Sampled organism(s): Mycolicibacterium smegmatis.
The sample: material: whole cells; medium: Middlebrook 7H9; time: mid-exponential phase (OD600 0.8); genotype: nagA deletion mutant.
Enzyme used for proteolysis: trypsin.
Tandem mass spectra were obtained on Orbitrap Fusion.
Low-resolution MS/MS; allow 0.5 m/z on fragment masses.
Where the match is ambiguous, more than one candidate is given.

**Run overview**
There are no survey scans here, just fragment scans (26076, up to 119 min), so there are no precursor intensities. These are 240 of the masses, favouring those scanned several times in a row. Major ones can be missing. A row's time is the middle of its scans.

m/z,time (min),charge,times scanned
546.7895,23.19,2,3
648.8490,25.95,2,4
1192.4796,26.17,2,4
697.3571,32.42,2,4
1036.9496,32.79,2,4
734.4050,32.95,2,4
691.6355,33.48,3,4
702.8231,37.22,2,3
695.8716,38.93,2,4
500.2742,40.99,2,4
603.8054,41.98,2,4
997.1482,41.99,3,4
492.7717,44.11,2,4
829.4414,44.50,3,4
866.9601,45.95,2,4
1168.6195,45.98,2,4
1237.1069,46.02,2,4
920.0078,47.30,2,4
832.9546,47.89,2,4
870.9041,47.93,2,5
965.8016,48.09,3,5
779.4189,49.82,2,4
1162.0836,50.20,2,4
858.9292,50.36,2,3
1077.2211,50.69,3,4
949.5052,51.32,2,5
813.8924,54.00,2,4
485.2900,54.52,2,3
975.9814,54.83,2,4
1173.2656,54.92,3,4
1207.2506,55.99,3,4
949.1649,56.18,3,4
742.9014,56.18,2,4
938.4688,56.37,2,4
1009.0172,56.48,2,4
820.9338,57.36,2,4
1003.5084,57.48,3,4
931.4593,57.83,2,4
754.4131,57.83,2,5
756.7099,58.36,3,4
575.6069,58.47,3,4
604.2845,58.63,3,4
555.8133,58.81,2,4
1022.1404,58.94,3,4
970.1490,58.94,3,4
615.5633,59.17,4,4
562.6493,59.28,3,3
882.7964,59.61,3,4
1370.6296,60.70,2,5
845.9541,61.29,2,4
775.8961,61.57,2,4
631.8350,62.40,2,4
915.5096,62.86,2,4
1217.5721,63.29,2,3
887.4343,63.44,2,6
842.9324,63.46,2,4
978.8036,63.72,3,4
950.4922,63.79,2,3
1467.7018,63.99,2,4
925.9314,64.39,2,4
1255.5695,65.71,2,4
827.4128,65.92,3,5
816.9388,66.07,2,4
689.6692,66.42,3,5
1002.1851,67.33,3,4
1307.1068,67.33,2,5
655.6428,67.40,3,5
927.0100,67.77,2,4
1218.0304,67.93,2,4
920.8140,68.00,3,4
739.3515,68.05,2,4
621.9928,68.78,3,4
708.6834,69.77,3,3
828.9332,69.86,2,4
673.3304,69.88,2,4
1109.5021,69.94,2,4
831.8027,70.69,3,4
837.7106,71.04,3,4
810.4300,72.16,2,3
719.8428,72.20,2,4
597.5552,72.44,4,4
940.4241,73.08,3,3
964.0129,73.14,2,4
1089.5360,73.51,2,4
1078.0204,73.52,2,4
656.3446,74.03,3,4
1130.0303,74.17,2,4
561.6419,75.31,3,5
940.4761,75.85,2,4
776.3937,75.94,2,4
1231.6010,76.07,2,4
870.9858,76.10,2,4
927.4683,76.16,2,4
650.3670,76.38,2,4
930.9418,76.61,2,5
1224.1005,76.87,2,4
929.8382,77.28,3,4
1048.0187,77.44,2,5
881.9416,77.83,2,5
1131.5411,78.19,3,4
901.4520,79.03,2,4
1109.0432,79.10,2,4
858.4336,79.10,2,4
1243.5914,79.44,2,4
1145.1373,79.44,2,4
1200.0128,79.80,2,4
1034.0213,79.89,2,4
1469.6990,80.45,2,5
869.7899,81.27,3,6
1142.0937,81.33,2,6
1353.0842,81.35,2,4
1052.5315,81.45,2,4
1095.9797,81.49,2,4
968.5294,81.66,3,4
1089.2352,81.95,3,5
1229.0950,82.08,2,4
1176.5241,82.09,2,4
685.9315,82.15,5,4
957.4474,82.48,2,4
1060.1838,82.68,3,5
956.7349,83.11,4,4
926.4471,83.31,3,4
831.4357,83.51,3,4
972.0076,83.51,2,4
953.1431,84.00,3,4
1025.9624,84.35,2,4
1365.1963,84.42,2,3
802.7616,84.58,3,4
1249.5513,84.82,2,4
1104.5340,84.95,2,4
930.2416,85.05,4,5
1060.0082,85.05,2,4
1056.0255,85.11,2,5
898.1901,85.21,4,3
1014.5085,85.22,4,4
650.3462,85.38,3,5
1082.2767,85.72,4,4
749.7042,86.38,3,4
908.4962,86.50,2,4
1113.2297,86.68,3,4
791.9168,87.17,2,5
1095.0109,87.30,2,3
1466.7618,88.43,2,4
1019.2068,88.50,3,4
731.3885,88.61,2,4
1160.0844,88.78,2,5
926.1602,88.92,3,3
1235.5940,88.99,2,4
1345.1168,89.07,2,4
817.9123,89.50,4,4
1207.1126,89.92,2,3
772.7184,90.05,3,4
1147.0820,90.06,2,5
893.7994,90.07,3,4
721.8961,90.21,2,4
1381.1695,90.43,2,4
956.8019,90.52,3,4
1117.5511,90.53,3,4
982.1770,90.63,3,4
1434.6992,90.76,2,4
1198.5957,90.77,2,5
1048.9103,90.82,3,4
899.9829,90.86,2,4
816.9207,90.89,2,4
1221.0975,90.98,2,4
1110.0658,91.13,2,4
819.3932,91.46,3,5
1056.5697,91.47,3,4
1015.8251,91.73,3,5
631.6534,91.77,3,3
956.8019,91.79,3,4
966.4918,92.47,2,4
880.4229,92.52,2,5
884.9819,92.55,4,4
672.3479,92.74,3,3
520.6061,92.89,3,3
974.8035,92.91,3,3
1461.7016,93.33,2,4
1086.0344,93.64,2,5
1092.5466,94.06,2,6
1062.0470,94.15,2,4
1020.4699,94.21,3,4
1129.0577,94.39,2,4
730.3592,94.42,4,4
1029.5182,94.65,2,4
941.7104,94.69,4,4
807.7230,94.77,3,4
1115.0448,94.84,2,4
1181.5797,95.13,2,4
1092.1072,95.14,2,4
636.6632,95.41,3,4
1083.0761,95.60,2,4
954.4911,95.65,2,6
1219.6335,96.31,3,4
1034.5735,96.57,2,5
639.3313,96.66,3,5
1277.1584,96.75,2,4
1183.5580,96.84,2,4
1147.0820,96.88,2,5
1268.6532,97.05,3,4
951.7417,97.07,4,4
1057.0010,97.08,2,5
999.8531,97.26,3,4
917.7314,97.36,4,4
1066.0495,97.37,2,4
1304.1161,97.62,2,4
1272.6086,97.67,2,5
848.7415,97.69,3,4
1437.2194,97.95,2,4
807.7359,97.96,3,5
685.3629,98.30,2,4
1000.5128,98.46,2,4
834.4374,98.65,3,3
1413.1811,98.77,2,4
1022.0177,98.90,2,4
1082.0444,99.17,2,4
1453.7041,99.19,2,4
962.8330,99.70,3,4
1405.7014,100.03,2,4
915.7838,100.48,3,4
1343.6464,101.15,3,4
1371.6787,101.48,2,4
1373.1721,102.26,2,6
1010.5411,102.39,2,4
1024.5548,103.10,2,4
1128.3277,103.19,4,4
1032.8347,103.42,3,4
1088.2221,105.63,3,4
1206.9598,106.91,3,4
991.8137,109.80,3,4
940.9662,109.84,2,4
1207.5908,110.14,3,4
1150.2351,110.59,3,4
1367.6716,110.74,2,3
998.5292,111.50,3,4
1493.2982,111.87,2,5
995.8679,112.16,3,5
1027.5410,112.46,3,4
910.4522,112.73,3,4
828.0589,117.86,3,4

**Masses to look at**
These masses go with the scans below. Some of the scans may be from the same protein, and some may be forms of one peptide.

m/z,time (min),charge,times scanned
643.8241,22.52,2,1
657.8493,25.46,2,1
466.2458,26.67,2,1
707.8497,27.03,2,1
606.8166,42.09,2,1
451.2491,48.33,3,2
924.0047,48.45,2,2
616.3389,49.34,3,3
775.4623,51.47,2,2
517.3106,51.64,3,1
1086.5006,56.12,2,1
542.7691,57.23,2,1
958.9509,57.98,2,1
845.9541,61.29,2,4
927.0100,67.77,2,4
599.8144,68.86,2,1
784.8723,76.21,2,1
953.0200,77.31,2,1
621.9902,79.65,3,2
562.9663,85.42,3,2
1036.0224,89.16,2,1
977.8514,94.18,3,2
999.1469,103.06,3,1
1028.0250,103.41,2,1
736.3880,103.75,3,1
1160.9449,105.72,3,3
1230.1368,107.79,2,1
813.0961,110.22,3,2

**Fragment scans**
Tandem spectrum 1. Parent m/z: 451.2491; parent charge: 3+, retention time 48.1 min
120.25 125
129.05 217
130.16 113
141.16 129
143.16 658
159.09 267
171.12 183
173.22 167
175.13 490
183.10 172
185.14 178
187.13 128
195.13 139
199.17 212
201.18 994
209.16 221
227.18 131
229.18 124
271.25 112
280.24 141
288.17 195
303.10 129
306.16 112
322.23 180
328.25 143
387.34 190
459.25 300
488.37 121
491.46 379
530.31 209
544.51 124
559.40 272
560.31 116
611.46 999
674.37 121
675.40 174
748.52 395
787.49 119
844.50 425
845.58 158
Interpretation: DLAAHGIDATVIR
Probability: 0.99
Other contenders: n/a
Source protein: ATP phosphoribosyltransferase (hisG, A0QZX1)
Ions assigned:
201.18 a(2)
175.13 y(1)
844.50 y(8)
491.46 y(9)++
559.40 y(5)
288.17 y(2)
387.34 y(3)
845.58 y(8) isotope
280.24 y(5)++
229.18 b(2)
674.37 y(6)
488.37 y(4)
787.49 y(7)
560.31 y(5) isotope

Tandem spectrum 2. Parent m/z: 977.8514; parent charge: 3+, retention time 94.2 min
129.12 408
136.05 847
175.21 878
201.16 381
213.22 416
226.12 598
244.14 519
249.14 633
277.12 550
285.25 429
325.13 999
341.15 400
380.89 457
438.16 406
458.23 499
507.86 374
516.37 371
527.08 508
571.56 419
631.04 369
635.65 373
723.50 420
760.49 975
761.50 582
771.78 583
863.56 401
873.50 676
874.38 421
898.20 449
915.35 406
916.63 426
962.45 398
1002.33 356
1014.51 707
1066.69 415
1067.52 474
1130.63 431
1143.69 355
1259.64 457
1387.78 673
Interpretation: VADKIEAGMVFVNAVGAEGAELPFGGVKR
Probability: 0.99
Other contenders: n/a
Source protein: [NADP+] succinate-semialdehyde dehydrogenase (MSMEG_6452, A0R678)
Ions assigned:
760.49 y(7)
175.21 y(1)
1014.51 b(10)
873.50 y(8)
1387.78 y(14)
761.50 y(7) isotope
458.23 b(9)++
380.89 y(7)++
1259.64 y(12)
1130.63 y(11)
285.25 y(2)-H2O
874.38 y(8) isotope
723.50 b(14)++
915.35 b(9)
507.86 b(10)++
516.37 y(5)
631.04 b(12)++

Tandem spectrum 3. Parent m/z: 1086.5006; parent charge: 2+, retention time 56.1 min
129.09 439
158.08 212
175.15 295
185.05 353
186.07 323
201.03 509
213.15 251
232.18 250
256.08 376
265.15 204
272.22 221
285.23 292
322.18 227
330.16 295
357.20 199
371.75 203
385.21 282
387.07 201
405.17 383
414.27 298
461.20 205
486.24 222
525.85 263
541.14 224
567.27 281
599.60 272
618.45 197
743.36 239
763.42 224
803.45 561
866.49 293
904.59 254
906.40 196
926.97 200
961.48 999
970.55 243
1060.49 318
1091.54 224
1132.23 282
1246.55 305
Interpretation: LAAEEPDVTDAVGTPDADTER
Probability: 0.99
Other contenders: n/a
Source protein: PAS domain S-box/diguanylate cyclase (GGDEF) domain-containing protein (MSMEI_5198, I7G7D8)
Ions assigned:
961.48 y(9)
803.45 y(7)
405.17 y(3)
256.08 b(3)
185.05 b(2)
1060.49 y(10)
1246.55 y(12)
175.15 y(1)
385.21 b(4)
904.59 y(8)
486.24 a(5)
158.08 y(1)-NH3
357.20 a(4)

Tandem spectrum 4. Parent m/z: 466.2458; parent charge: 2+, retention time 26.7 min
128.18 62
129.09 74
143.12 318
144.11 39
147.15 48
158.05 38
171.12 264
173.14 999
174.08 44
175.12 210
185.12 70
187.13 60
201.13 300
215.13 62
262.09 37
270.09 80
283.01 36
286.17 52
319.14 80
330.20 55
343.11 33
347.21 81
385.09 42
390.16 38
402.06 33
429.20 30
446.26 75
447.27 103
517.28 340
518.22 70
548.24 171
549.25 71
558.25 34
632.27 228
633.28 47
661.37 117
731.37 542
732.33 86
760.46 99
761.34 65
Interpretation: TVVDAVGDR
Probability: 0.99
Other contenders: n/a
Source protein: 4-hydroxy-tetrahydrodipicolinate synthase (dapA, I7G0H6)
Ions assigned:
173.14 a(2)
731.37 y(7)
517.28 y(5)
201.13 b(2)
632.27 y(6)
175.12 y(1)
732.33 y(7) isotope
347.21 y(3)
446.26 y(4)
518.22 y(5) isotope
330.20 y(3)-NH3
633.28 y(6) isotope
158.05 y(1)-NH3
429.20 y(4)-NH3

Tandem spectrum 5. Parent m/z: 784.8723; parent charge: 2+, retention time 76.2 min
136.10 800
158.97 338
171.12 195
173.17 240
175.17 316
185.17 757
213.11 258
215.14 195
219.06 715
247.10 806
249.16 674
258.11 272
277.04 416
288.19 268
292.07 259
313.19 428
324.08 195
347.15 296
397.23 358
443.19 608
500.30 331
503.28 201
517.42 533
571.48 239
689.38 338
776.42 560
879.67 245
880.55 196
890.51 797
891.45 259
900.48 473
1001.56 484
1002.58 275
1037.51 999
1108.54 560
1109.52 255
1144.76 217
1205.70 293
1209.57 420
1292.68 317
Interpretation: DMLTAFNSGDVATAR
Probability: 0.99
Other contenders: n/a
Source protein: 4-hydroxy-tetrahydrodipicolinate synthase (dapA, I7G0H6)
Ions assigned:
1037.51 y(10)
247.10 b(2)
890.51 y(9)
219.06 a(2)
443.19 b(4)-H2O
776.42 y(8)
1108.54 y(11)
517.42 y(5)
1209.57 y(12)
689.38 y(7)
500.30 y(5)-NH3
175.17 y(1)
347.15 y(3)
891.45 y(9) isotope
1109.52 y(11) isotope

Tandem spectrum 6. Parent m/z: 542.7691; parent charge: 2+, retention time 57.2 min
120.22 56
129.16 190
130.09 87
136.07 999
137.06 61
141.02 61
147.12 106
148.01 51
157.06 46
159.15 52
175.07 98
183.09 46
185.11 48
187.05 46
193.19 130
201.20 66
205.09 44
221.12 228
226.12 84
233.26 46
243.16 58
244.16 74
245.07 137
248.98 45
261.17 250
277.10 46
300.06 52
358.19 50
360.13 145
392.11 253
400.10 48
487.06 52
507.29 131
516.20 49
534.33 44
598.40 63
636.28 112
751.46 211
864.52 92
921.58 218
Interpretation: YGIDEFVNK
Probability: 0.99
Other contenders: n/a
Source protein: [NADP+] succinate-semialdehyde dehydrogenase (MSMEG_6452, A0R678)
Ions assigned:
261.17 y(2)
221.12 b(2)
921.58 y(8)
751.46 y(6)
129.16 y(1)-H2O
360.13 y(3)
507.29 y(4)
193.19 a(2)
636.28 y(5)
147.12 y(1)
864.52 y(7)
244.16 y(2)-NH3
243.16 y(2)-H2O
120.22 imm(F)

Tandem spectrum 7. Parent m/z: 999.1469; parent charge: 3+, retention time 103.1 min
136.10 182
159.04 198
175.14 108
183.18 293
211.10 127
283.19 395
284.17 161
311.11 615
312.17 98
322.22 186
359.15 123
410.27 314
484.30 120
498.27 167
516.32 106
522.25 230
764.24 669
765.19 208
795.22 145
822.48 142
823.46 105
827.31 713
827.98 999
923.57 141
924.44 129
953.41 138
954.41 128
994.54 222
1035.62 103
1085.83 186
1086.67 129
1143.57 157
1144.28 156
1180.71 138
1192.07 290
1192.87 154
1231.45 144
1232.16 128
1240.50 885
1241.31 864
Interpretation: YFVVTQWESEEAFQAWATGPAIEAHK
Probability: 0.90
Other contenders: n/a
Source protein: Antibiotic biosynthesis monooxygenase (MSMEI_5928, I7GFE7)
Ions assigned:
764.24 y(14)++
311.11 b(2)
283.19 a(2)
410.27 b(3)
994.54 y(10)
159.04 imm(W)
136.10 imm(Y)
284.17 y(2)
822.48 y(8)
923.57 y(9)
1180.71 y(11)
484.30 y(4)

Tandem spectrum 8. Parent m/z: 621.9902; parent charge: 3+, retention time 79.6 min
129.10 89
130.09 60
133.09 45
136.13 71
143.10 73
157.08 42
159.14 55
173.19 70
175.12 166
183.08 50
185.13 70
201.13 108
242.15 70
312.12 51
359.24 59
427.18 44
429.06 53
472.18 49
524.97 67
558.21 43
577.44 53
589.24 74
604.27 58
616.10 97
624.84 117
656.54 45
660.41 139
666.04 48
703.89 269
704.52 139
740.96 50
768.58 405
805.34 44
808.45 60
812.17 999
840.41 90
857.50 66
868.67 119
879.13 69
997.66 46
Interpretation: GALSESAAEILAEAGYRR
Probability: 0.99
Other contenders: n/a
Source protein: ATP phosphoribosyltransferase (hisG, A0QZX1)
Ions assigned:
812.17 y(15)++
768.58 y(14)++
703.89 y(13)++
175.12 y(1)
660.41 y(12)++
868.67 y(16)++
624.84 y(11)++
129.10 b(2)
589.24 y(10)++
136.13 imm(Y)
242.15 b(3)
524.97 y(9)++
604.27 y(5)-H2O
805.34 y(7)-NH3
157.08 y(1)-H2O

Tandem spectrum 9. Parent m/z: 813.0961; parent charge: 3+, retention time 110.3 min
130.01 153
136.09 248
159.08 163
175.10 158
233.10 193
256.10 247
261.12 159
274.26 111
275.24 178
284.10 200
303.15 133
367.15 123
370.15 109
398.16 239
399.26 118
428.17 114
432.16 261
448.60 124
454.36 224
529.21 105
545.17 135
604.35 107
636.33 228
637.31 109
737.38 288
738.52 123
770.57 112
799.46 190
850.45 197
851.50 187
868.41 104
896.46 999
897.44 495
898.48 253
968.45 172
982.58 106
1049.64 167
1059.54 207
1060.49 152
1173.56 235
Interpretation: SPIGVLLGIMPWNYPYYQVAR
Probability: 0.90
Other contenders: n/a
Source protein: [NADP+] succinate-semialdehyde dehydrogenase (MSMEG_6452, A0R678)
Ions assigned:
896.46 y(7)
897.44 y(7) isotope
737.38 b(8)
136.09 imm(Y)
1173.56 y(9)
636.33 y(5)
454.36 b(5)
1059.54 y(8)
850.45 b(9)
799.46 y(6)
159.08 imm(W)
175.10 y(1)
1060.49 y(8) isotope
738.52 b(8) isotope
637.31 y(5) isotope

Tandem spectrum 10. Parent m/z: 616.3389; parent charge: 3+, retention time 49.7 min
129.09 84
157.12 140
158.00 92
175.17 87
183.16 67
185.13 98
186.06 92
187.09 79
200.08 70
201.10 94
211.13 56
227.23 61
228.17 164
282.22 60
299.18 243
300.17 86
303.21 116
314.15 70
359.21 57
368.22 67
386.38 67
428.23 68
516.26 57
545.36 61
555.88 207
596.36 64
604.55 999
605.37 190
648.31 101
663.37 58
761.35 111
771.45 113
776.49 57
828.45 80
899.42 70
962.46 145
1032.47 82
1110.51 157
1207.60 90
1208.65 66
Interpretation: INAIEVPPNAGPELEKR
Probability: 0.99
Other contenders: n/a
Source protein: Antibiotic biosynthesis monooxygenase (MSMEI_5928, I7GFE7)
Ions assigned:
604.55 y(11)++
299.18 b(3)
555.88 y(10)++
228.17 b(2)
1110.51 y(10)
157.12 y(1)-H2O
303.21 y(2)
771.45 y(6)
1207.60 y(11)
175.17 y(1)
828.45 y(7)
200.08 a(2)
899.42 y(8)
386.38 y(6)++
1208.65 y(11) isotope
545.36 y(4)
282.22 b(3)-NH3
211.13 b(2)-NH3

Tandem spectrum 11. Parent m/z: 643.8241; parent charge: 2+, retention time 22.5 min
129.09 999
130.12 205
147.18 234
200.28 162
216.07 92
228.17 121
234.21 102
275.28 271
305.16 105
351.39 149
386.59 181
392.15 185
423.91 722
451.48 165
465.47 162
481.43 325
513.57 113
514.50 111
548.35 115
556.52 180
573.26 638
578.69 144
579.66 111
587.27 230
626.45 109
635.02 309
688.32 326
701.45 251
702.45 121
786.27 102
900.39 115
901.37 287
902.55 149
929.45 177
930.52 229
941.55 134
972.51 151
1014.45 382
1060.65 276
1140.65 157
Interpretation: KVSAGMASYSASK
Probability: 0.99
Other contenders: n/a
Source protein: Short-chain dehydrogenase/reductase SDR (MSMEI_6728, I7GGS2)
Ions assigned:
129.09 y(1)-H2O
635.02 prec-H2O++
901.37 y(9)
147.18 y(1)
392.15 y(4)
451.48 y(9)++
200.28 a(2)
1140.65 b(12)
972.51 y(10)
902.55 y(9) isotope
228.17 b(2)
305.16 y(3)
234.21 y(2)

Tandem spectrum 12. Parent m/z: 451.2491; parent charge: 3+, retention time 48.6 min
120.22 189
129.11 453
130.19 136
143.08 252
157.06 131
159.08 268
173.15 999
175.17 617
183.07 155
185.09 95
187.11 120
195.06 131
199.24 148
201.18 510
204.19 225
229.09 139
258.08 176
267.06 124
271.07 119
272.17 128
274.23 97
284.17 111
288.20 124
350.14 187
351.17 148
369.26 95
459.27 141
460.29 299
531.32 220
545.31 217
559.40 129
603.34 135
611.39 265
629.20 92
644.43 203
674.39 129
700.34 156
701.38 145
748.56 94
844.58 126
The same precursor as scan 1 and at about the same time. Recurring here: that scan's b(2), y(1), y(2), y(5), y(6) and y(8).
Interpretation: DLAAHGIDATVIR
Probability: 0.99
Other contenders: n/a
Source protein: ATP phosphoribosyltransferase (hisG, A0QZX1)
Ions assigned:
175.17 y(1)
201.18 a(2)
229.09 b(2)
157.06 y(1)-H2O
559.40 y(5)
674.39 y(6)
272.17 a(3)
844.58 y(8)
288.20 y(2)
274.23 b(6)-H2O++

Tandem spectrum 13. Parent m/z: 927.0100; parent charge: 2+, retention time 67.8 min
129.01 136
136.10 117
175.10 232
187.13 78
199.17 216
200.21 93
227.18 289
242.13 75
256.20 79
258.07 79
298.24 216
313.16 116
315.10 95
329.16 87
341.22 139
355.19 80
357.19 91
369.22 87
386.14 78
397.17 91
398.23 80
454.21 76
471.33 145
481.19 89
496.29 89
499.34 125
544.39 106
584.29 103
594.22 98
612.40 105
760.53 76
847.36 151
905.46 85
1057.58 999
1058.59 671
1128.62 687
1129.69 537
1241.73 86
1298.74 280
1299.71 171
Interpretation: LLAAGEGIAPLSSEQAAVR
Probability: 0.99
Other contenders: n/a
Source protein: [NADP+] succinate-semialdehyde dehydrogenase (MSMEG_6452, A0R678)
Ions assigned:
1057.58 y(10)
1128.62 y(11)
1058.59 y(10) isotope
1129.69 y(11) isotope
227.18 b(2)
1298.74 y(13)
175.10 y(1)
199.17 a(2)
298.24 b(3)
1299.71 y(13) isotope
847.36 y(8)
341.22 a(4)
544.39 y(5)
612.40 b(7)
584.29 a(7)
594.22 b(7)-H2O
369.22 b(4)
1241.73 y(12)
256.20 y(2)-H2O
760.53 y(7)

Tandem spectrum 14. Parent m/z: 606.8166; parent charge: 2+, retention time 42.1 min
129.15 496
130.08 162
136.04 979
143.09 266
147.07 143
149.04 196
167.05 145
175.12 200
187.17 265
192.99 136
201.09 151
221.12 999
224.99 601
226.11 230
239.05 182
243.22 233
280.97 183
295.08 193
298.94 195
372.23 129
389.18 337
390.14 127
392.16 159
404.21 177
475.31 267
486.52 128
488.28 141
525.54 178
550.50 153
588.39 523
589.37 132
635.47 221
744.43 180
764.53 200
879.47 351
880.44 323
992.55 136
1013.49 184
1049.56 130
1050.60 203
Compared with scan 6, this peptide measures about 128.10 Da heavier. The peaks in common include scan 6's b(2) and y(1). Moved by the same mass: that scan's y(2) to 389.18 (y(3) here), y(3) to 488.28 (y(4) here), y(4) to 635.47 (y(5) here), y(5) to 764.53 (y(6) here), y(6) to 879.47 (y(7) here).
Interpretation: YGIDEFVNKK
Probability: 0.99
Other contenders: n/a
Source protein: [NADP+] succinate-semialdehyde dehydrogenase (MSMEG_6452, A0R678)
Ions assigned:
221.12 b(2)
129.15 y(1)-H2O
879.47 y(7)
389.18 y(3)
635.47 y(5)
764.53 y(6)
525.54 y(9)++
147.07 y(1)
488.28 y(4)
192.99 a(2)
992.55 y(8)
1049.56 y(9)
372.23 y(3)-NH3
390.14 y(3) isotope

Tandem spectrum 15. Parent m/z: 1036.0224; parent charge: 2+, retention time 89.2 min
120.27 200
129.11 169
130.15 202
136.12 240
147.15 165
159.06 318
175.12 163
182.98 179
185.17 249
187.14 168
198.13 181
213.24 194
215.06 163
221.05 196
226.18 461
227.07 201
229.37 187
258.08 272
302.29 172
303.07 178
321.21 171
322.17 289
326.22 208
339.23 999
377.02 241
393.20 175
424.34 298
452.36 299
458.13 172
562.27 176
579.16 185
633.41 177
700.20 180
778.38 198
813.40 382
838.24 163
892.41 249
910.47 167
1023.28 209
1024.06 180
Interpretation: LPQIPATTEEVEALAADM[Oxidation]R
Probability: 0.90
Other contenders: n/a
Source protein: 4-hydroxy-tetrahydrodipicolinate synthase (dapA, I7G0H6)
Ions assigned:
339.23 b(3)
452.36 b(4)
424.34 a(4)
322.17 y(2) or b(3)-NH3
892.41 y(8)
579.16 y(5)
562.27 y(5)-NH3
321.21 b(3)-H2O
175.12 y(1)

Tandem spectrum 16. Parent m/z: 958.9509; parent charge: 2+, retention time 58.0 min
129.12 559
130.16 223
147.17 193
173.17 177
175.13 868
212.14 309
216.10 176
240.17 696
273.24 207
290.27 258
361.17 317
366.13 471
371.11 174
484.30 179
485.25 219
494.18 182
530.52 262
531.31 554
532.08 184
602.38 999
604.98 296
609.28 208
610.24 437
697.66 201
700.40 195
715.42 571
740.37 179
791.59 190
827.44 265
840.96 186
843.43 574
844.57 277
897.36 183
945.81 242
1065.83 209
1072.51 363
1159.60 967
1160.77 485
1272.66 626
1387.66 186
Interpretation: EQGNTDLSNDQLAGLADR
Probability: 0.99
Other contenders: n/a
Source protein: Thioredoxin-like fold domain-containing protein (MSMEI_1180, I7G3A8)
Ions assigned:
602.38 y(6)
1159.60 y(11)
175.13 y(1)
240.17 b(2)-H2O
1272.66 y(12)
843.43 y(8)
715.42 y(7)
531.31 y(5)
1160.77 y(11) isotope
1072.51 y(10)
361.17 y(3)
844.57 y(8) isotope
827.44 b(8)-H2O
290.27 y(2)
1387.66 y(13)
740.37 b(7)-H2O

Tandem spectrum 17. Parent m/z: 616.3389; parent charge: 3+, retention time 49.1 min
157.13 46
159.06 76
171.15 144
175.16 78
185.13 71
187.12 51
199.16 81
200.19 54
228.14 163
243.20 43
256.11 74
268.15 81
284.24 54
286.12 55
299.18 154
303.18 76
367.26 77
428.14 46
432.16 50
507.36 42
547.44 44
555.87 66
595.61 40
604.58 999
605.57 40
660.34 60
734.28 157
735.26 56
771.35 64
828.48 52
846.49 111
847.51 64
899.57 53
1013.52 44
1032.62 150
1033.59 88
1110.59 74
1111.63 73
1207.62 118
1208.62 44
Same precursor as scan 10. The peaks in common include scan 10's y(2), y(6), y(7), y(8), y(10), y(10)++, y(11) and y(11)++.
Interpretation: INAIEVPPNAGPELEKR
Probability: 0.99
Other contenders: n/a
Source protein: Antibiotic biosynthesis monooxygenase (MSMEI_5928, I7GFE7)
Ions assigned:
604.58 y(11)++
228.14 b(2)
299.18 b(3)
1207.62 y(11)
175.16 y(1)
303.18 y(2)
1110.59 y(10)
555.87 y(10)++
771.35 y(6)
286.12 y(2)-NH3
899.57 y(8)
828.48 y(7)
432.16 y(3)
157.13 y(1)-H2O
1208.62 y(11) isotope
1013.52 y(9)
507.36 y(9)++

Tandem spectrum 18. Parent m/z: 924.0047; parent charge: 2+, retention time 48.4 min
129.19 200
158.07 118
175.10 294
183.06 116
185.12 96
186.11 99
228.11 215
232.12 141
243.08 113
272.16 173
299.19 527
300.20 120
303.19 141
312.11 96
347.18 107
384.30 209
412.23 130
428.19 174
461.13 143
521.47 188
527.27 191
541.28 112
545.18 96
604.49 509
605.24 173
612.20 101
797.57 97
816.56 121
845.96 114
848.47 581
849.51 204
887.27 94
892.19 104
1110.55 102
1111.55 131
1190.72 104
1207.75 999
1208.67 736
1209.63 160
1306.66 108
Same neutral mass as scan 10, in a different charge state. Recurring here: scan 10's b(2), b(3), y(1), y(2), y(4), y(10), y(11) and y(11)++.
Interpretation: INAIEVPPNAGPELEKR
Probability: 0.99
Other contenders: n/a
Source protein: Antibiotic biosynthesis monooxygenase (MSMEI_5928, I7GFE7)
Ions assigned:
1207.75 y(11)
1208.67 y(11) isotope
299.19 b(3)
604.49 y(11)++
175.10 y(1)
228.11 b(2)
384.30 a(4)
527.27 y(4)-H2O
303.19 y(2)
412.23 b(4)
158.07 y(1)-NH3
541.28 b(5)
1306.66 y(12)
1110.55 y(10)
545.18 y(4)

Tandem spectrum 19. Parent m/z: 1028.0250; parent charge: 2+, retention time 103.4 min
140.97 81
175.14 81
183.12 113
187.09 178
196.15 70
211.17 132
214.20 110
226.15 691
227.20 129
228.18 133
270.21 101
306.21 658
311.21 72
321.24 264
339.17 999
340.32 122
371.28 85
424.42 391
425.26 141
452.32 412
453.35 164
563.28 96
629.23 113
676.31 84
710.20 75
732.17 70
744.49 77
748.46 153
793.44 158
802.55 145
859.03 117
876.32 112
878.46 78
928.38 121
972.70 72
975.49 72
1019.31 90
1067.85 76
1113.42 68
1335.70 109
Compared with scan 15, this peptide measures about 15.99 Da lighter. The peaks in common include scan 15's b(3), b(4) and y(1). Moved by the same mass: that scan's y(5) to 563.28, y(8) to 876.32.
Interpretation: LPQIPATTEEVEALAADMR
Probability: 0.99
Other contenders: n/a
Source protein: 4-hydroxy-tetrahydrodipicolinate synthase (dapA, I7G0H6)
Ions assigned:
339.17 b(3)
306.21 y(2)
452.32 b(4)
321.24 b(3)-H2O
453.35 b(4) isotope
793.44 y(15)-H2O++
802.55 y(15)++
211.17 b(2)
859.03 y(16)++
183.12 a(2)
876.32 y(8)
563.28 y(5)
1019.31 prec-H2O++
676.31 y(6)
175.14 y(1)
311.21 a(3)
975.49 y(9)

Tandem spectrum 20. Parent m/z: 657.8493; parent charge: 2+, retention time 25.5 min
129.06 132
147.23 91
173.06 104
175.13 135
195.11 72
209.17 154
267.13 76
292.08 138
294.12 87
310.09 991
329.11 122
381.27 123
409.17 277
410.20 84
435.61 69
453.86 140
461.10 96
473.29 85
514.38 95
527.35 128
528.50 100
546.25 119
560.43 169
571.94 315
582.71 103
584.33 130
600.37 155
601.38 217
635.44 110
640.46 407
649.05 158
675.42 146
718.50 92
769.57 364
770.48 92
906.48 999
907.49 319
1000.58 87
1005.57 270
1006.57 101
Interpretation: DGHVHEIVVRPG
Probability: 0.99
Other contenders: n/a
Source protein: Short-chain dehydrogenase/reductase SDR (MSMEI_6728, I7GGS2)
Ions assigned:
906.48 y(8)
310.09 b(3)
640.46 y(6)
769.57 y(7)
907.49 y(8) isotope
571.94 y(10)++ or b(10)++
409.17 b(4)
1005.57 y(9)
649.05 prec-H2O++
600.37 y(11)++
675.42 b(6)
453.86 y(8)++
292.08 b(3)-H2O
527.35 y(5)
381.27 a(4)
329.11 y(3)
546.25 b(5)
173.06 b(2) or y(2)
1006.57 y(9) isotope
770.48 y(7) isotope

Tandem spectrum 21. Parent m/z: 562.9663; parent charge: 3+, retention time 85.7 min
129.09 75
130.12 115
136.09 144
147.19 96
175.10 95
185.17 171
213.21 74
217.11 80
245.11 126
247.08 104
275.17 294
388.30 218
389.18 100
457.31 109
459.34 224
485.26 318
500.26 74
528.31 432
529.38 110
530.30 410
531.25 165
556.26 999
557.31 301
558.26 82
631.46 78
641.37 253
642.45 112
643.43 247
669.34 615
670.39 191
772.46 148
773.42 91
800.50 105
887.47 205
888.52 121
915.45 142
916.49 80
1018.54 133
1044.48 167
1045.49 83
Interpretation: RDVNAIMDEIAAIGAK
Probability: 0.99
Other contenders: n/a
Source protein: ATP phosphoribosyltransferase (hisG, A0QZX1)
Ions assigned:
556.26 b(5)
669.34 b(6)
528.31 a(5)
530.30 y(6)
485.26 b(4)
557.31 b(5) isotope
275.17 y(3)
641.37 a(6) or b(12)-H2O++
643.43 y(7)
459.34 y(5)
388.30 y(4)
887.47 y(9)
670.39 b(6) isotope
1044.48 b(9)
531.25 y(6) isotope
772.46 y(8)
915.45 b(8)
1018.54 y(10)
888.52 y(9) isotope
130.12 y(1)-NH3
800.50 b(7)
147.19 y(1)
773.42 y(8) isotope
1045.49 b(9) isotope
916.49 b(8) isotope

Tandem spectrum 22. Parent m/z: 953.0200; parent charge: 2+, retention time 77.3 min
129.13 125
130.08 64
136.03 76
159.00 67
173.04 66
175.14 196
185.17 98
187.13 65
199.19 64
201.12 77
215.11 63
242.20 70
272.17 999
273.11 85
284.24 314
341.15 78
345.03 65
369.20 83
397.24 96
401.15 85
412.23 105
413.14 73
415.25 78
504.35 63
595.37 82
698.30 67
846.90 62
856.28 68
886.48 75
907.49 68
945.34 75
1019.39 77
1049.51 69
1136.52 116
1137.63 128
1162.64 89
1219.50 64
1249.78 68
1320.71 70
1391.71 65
Interpretation: ISTIVASAIEYEIKDPR
Probability: 0.99
Other contenders: n/a
Source protein: Ribosome-binding factor A (rbfA, A0QVM8)
Ions assigned:
272.17 y(2)
284.24 b(3)-H2O
175.14 y(1)
397.24 b(4)-H2O
1162.64 y(9)
369.20 y(3)-H2O
415.25 b(4)
201.12 b(2)
136.03 imm(Y)
1320.71 y(11)
1049.51 y(8)
173.04 a(2)
1391.71 y(12)

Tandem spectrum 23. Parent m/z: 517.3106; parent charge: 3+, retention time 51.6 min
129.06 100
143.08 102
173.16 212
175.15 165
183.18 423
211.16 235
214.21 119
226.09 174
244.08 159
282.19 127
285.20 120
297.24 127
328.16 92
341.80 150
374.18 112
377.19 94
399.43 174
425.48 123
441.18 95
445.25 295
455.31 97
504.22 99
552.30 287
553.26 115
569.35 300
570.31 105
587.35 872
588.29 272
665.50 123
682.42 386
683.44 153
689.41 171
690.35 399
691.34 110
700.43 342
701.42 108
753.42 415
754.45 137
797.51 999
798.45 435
Interpretation: KINVNLAPLAAAQAR
Probability: 0.99
Other contenders: n/a
Source protein: 4-hydroxy-tetrahydrodipicolinate synthase (dapA, I7G0H6)
Ions assigned:
797.51 y(8)
587.35 y(6)
798.45 y(8) isotope
753.42 b(7)
682.42 b(6)
700.43 y(7)
569.35 b(5)
445.25 y(4)
552.30 b(5)-NH3
588.29 y(6) isotope
399.43 y(8)++
175.15 y(1)
683.44 b(6) isotope
754.45 b(7) isotope
285.20 b(5)++
214.21 a(2)
374.18 y(3)
701.42 y(7) isotope
455.31 b(4)
377.19 b(7)++
328.16 a(3)

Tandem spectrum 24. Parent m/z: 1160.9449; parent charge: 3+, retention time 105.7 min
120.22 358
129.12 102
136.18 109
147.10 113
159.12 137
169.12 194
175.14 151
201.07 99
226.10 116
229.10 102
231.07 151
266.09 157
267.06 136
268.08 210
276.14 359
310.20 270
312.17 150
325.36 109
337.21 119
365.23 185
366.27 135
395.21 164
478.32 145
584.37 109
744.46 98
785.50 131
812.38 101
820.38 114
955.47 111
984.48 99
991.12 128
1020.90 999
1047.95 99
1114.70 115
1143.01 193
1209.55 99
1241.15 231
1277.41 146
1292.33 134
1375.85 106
Interpretation: GAFFPPAVLTGVTEDNPVYRQELFGPVAVVYK
Probability: 0.60
Other contenders: n/a
Source protein: [NADP+] succinate-semialdehyde dehydrogenase (MSMEG_6452, A0R678), if the peptide is right
Ions assigned:
276.14 b(3)
120.22 imm(F)
310.20 y(2)
395.21 a(4)
147.10 y(1)
136.18 imm(Y)
129.12 b(2)
1047.95 y(18)++

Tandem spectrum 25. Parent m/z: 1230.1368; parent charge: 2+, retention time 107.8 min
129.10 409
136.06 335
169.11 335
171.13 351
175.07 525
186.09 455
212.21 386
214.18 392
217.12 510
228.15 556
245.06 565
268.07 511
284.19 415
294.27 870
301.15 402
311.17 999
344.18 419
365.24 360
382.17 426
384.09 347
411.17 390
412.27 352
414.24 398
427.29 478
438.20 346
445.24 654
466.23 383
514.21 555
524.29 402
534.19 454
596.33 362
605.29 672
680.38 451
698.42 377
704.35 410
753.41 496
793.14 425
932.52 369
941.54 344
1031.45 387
Interpretation: NPVATGASLLEFEVVLDVAGSGDKA
Probability: 0.90
Other contenders: n/a
Source protein: Antibiotic biosynthesis monooxygenase (MSMEI_5928, I7GFE7)
Ions assigned:
311.17 b(3)
605.29 y(7)
534.19 y(6)
382.17 b(4)
704.35 y(8)
1031.45 y(11)
212.21 b(2)
466.23 b(5)-NH3
698.42 b(8)
932.52 y(10)

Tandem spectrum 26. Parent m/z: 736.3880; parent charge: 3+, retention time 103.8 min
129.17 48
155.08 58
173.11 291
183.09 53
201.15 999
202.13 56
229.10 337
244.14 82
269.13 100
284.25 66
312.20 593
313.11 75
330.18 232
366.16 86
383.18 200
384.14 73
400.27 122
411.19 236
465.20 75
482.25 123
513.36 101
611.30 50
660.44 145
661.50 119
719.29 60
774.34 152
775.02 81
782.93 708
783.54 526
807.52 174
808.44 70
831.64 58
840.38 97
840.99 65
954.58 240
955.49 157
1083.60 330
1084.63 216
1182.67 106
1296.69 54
Interpretation: DLTVVDPGNNVEFFFLRPK
Probability: 0.99
Other contenders: n/a
Source protein: ATP phosphoribosyltransferase (hisG, A0QZX1)
Ions assigned:
201.15 a(2)
782.93 y(13)++
312.20 b(3)-H2O
229.10 b(2)
1083.60 y(8)
954.58 y(7)
411.19 b(4)-H2O
330.18 b(3)
1084.63 y(8) isotope
383.18 y(3)-NH3
807.52 y(6)
955.49 y(7) isotope
774.34 b(14)++
660.44 y(5)
400.27 y(3)
1182.67 y(9)
513.36 y(4)
840.38 y(14)++
244.14 y(2)
384.14 y(3)-NH3 isotope
808.44 y(6) isotope
831.64 y(14)-H2O++
1296.69 y(10)
129.17 y(1)-H2O

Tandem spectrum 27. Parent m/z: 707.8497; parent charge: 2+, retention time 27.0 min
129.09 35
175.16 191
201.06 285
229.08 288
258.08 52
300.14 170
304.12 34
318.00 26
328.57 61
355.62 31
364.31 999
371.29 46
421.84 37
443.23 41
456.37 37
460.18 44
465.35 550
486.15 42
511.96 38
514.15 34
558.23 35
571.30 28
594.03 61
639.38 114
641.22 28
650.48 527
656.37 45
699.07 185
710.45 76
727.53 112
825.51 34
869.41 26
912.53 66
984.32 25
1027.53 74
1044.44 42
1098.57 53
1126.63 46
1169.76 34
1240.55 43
Interpretation: DLAADSDAPVRER
Probability: 0.99
Other contenders: n/a
Source protein: ATP phosphoribosyltransferase (hisG, A0QZX1)
Ions assigned:
364.31 y(6)++
465.35 y(8)++
650.48 y(12)++
229.08 b(2)
201.06 a(2)
175.16 y(1)
699.07 prec-H2O++
300.14 b(3)
639.38 y(5)-NH3
727.53 y(6)
710.45 y(6)-NH3
1027.53 y(9)-NH3
912.53 y(8)-NH3
1098.57 y(10)-NH3
371.29 b(4)
656.37 y(5)
460.18 y(3)
1240.55 b(12)
486.15 b(5)
1044.44 y(9)
443.23 y(3)-NH3
421.84 y(7)++
558.23 y(10)++
304.12 y(2)
825.51 y(7)-NH3

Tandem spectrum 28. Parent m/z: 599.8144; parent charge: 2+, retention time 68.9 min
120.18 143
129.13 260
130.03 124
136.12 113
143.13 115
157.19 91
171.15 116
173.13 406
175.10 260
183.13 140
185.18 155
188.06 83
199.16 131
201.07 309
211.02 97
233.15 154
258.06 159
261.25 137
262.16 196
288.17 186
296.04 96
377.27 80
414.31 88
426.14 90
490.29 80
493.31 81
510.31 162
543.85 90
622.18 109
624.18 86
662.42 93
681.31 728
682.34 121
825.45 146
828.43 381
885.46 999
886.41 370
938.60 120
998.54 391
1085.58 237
Interpretation: LSLGFGNSTFR
Probability: 0.99
Other contenders: n/a
Source protein: ATP phosphoribosyltransferase (hisG, A0QZX1)
Ions assigned:
885.46 y(8)
681.31 y(6)
173.13 a(2)
998.54 y(9)
828.43 y(7)
886.41 y(8) isotope
201.07 b(2)
175.10 y(1)
1085.58 y(10)
510.31 y(4)
120.18 imm(F)
183.13 b(2)-H2O
682.34 y(6) isotope
157.19 y(1)-H2O
493.31 y(4)-NH3
490.29 a(5)

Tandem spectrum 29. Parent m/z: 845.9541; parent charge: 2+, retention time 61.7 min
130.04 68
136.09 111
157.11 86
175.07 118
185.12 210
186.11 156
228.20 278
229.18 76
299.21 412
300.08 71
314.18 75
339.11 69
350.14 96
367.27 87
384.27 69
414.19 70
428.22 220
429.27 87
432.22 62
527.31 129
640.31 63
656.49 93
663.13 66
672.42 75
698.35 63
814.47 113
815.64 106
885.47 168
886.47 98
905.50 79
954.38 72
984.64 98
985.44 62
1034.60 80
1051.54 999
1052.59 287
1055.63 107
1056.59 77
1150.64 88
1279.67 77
Against scan 18, this peptide measures about 156.10 Da lighter. The peaks in common include that scan's b(2) and b(3). Shifted by that mass: scan 18's y(10) to 954.38 (y(9) here), y(11) to 1051.54 (y(10) here), y(12) to 1150.64 (y(11) here).
Interpretation: INAIEVPPNAGPELEK
Probability: 0.99
Other contenders: n/a
Source protein: Antibiotic biosynthesis monooxygenase (MSMEI_5928, I7GFE7)
Ions assigned:
1051.54 y(10)
299.21 b(3)
1052.59 y(10) isotope
228.20 b(2)
1150.64 y(11)
1034.60 y(10)-NH3
1279.67 y(12)
672.42 y(6)
954.38 y(9)
384.27 a(4)
130.04 y(1)-NH3

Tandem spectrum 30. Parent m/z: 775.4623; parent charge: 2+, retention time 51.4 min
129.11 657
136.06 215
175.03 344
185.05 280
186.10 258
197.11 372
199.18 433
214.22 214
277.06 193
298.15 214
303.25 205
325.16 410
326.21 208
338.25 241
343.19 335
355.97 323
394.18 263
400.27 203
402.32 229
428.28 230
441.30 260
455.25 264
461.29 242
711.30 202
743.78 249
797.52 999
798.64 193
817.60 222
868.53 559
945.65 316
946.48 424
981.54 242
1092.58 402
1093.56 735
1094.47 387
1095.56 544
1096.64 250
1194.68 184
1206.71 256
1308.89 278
The same neutral mass as scan 23, at another charge and at about the same time. Recurring here: scan 23's b(4), y(1) and y(8).
Interpretation: KINVNLAPLAAAQAR
Probability: 0.99
Other contenders: n/a
Source protein: 4-hydroxy-tetrahydrodipicolinate synthase (dapA, I7G0H6)
Ions assigned:
797.52 y(8)
868.53 y(9)
1095.56 y(11)
175.03 y(1)
355.97 b(3) or y(3)-H2O
945.65 b(9)-H2O
1308.89 y(13)
455.25 b(4)
1096.64 y(11) isotope
981.54 y(10)
338.25 b(3)-H2O
428.28 y(4)-NH3
214.22 a(2)
711.30 y(14)++
798.64 y(8) isotope
1194.68 y(12)

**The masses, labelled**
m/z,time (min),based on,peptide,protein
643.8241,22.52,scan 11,KVSAGMASYSASK,Short-chain dehydrogenase/reductase SDR (I7GGS2)
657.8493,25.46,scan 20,DGHVHEIVVRPG,Short-chain dehydrogenase/reductase SDR (I7GGS2)
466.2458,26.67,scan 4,TVVDAVGDR,dapA
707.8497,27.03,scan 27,DLAADSDAPVRER,hisG
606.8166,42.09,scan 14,YGIDEFVNKK,[NADP+] succinate-semialdehyde dehydrogenase (A0R678)
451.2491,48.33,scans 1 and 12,DLAAHGIDATVIR,hisG
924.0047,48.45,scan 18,INAIEVPPNAGPELEKR,Antibiotic biosynthesis monooxygenase (I7GFE7)
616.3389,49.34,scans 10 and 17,INAIEVPPNAGPELEKR,Antibiotic biosynthesis monooxygenase (I7GFE7)
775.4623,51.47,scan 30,KINVNLAPLAAAQAR,dapA
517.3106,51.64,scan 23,KINVNLAPLAAAQAR,dapA
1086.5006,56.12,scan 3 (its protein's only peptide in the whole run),LAAEEPDVTDAVGTPDADTER,PAS domain S-box/diguanylate cyclase (GGDEF) domain-containing protein (I7G7D8) (rests on one peptide)
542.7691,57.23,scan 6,YGIDEFVNK,[NADP+] succinate-semialdehyde dehydrogenase (A0R678)
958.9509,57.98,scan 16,EQGNTDLSNDQLAGLADR,Thioredoxin-like fold domain-containing protein (I7G3A8)
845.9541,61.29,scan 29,INAIEVPPNAGPELEK,Antibiotic biosynthesis monooxygenase (I7GFE7)
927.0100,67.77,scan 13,LLAAGEGIAPLSSEQAAVR,[NADP+] succinate-semialdehyde dehydrogenase (A0R678)
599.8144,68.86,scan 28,LSLGFGNSTFR,hisG
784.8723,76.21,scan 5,DMLTAFNSGDVATAR,dapA
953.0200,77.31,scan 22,ISTIVASAIEYEIKDPR,rbfA
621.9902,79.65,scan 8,GALSESAAEILAEAGYRR,hisG
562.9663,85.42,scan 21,RDVNAIMDEIAAIGAK,hisG
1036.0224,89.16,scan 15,LPQIPATTEEVEALAADM[Oxidation]R,dapA
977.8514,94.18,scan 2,VADKIEAGMVFVNAVGAEGAELPFGGVKR,[NADP+] succinate-semialdehyde dehydrogenase (A0R678)
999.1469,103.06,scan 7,YFVVTQWESEEAFQAWATGPAIEAHK,Antibiotic biosynthesis monooxygenase (I7GFE7)
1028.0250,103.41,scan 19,LPQIPATTEEVEALAADMR,dapA
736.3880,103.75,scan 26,DLTVVDPGNNVEFFFLRPK,hisG
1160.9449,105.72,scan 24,GAFFPPAVLTGVTEDNPVYRQELFGPVAVVYK (uncertain),"[NADP+] succinate-semialdehyde dehydrogenase (A0R678), if the peptide is right"
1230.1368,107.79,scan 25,NPVATGASLLEFEVVLDVAGSGDKA,Antibiotic biosynthesis monooxygenase (I7GFE7)
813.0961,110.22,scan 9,SPIGVLLGIMPWNYPYYQVAR,[NADP+] succinate-semialdehyde dehydrogenase (A0R678)

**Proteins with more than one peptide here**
- Scans 1, 8, 12, 21, 26, 27 and 28: 6 peptides of ATP phosphoribosyltransferase (hisG, A0QZX1). These scans cover residues 14-31, 37-55, 74-97, 127-139 and 261-276 of its 288 residues.
- Scans 2, 6, 9, 13 and 14: 5 peptides of [NADP+] succinate-semialdehyde dehydrogenase (MSMEG_6452, A0R678). These scans cover residues 125-145, 292-310, 397-425 and 435-444 of its 450 residues. Scan 24 may belong here too.
- Scans 4, 5, 15, 19, 23 and 30: 4 peptides of 4-hydroxy-tetrahydrodipicolinate synthase (dapA, I7G0H6). These scans cover residues 72-80, 224-253 and 276-294 of its 300 residues.
- Scans 7, 10, 17, 18, 25 and 29: 4 peptides of Antibiotic biosynthesis monooxygenase (MSMEI_5928, I7GFE7). These scans cover residues 6-22, 51-76 and 81-105 of its 105 residues.
- Scans 11 and 20: 2 peptides of Short-chain dehydrogenase/reductase SDR (MSMEI_6728, I7GGS2). These scans cover residues 131-143 and 210-221 of its 221 residues.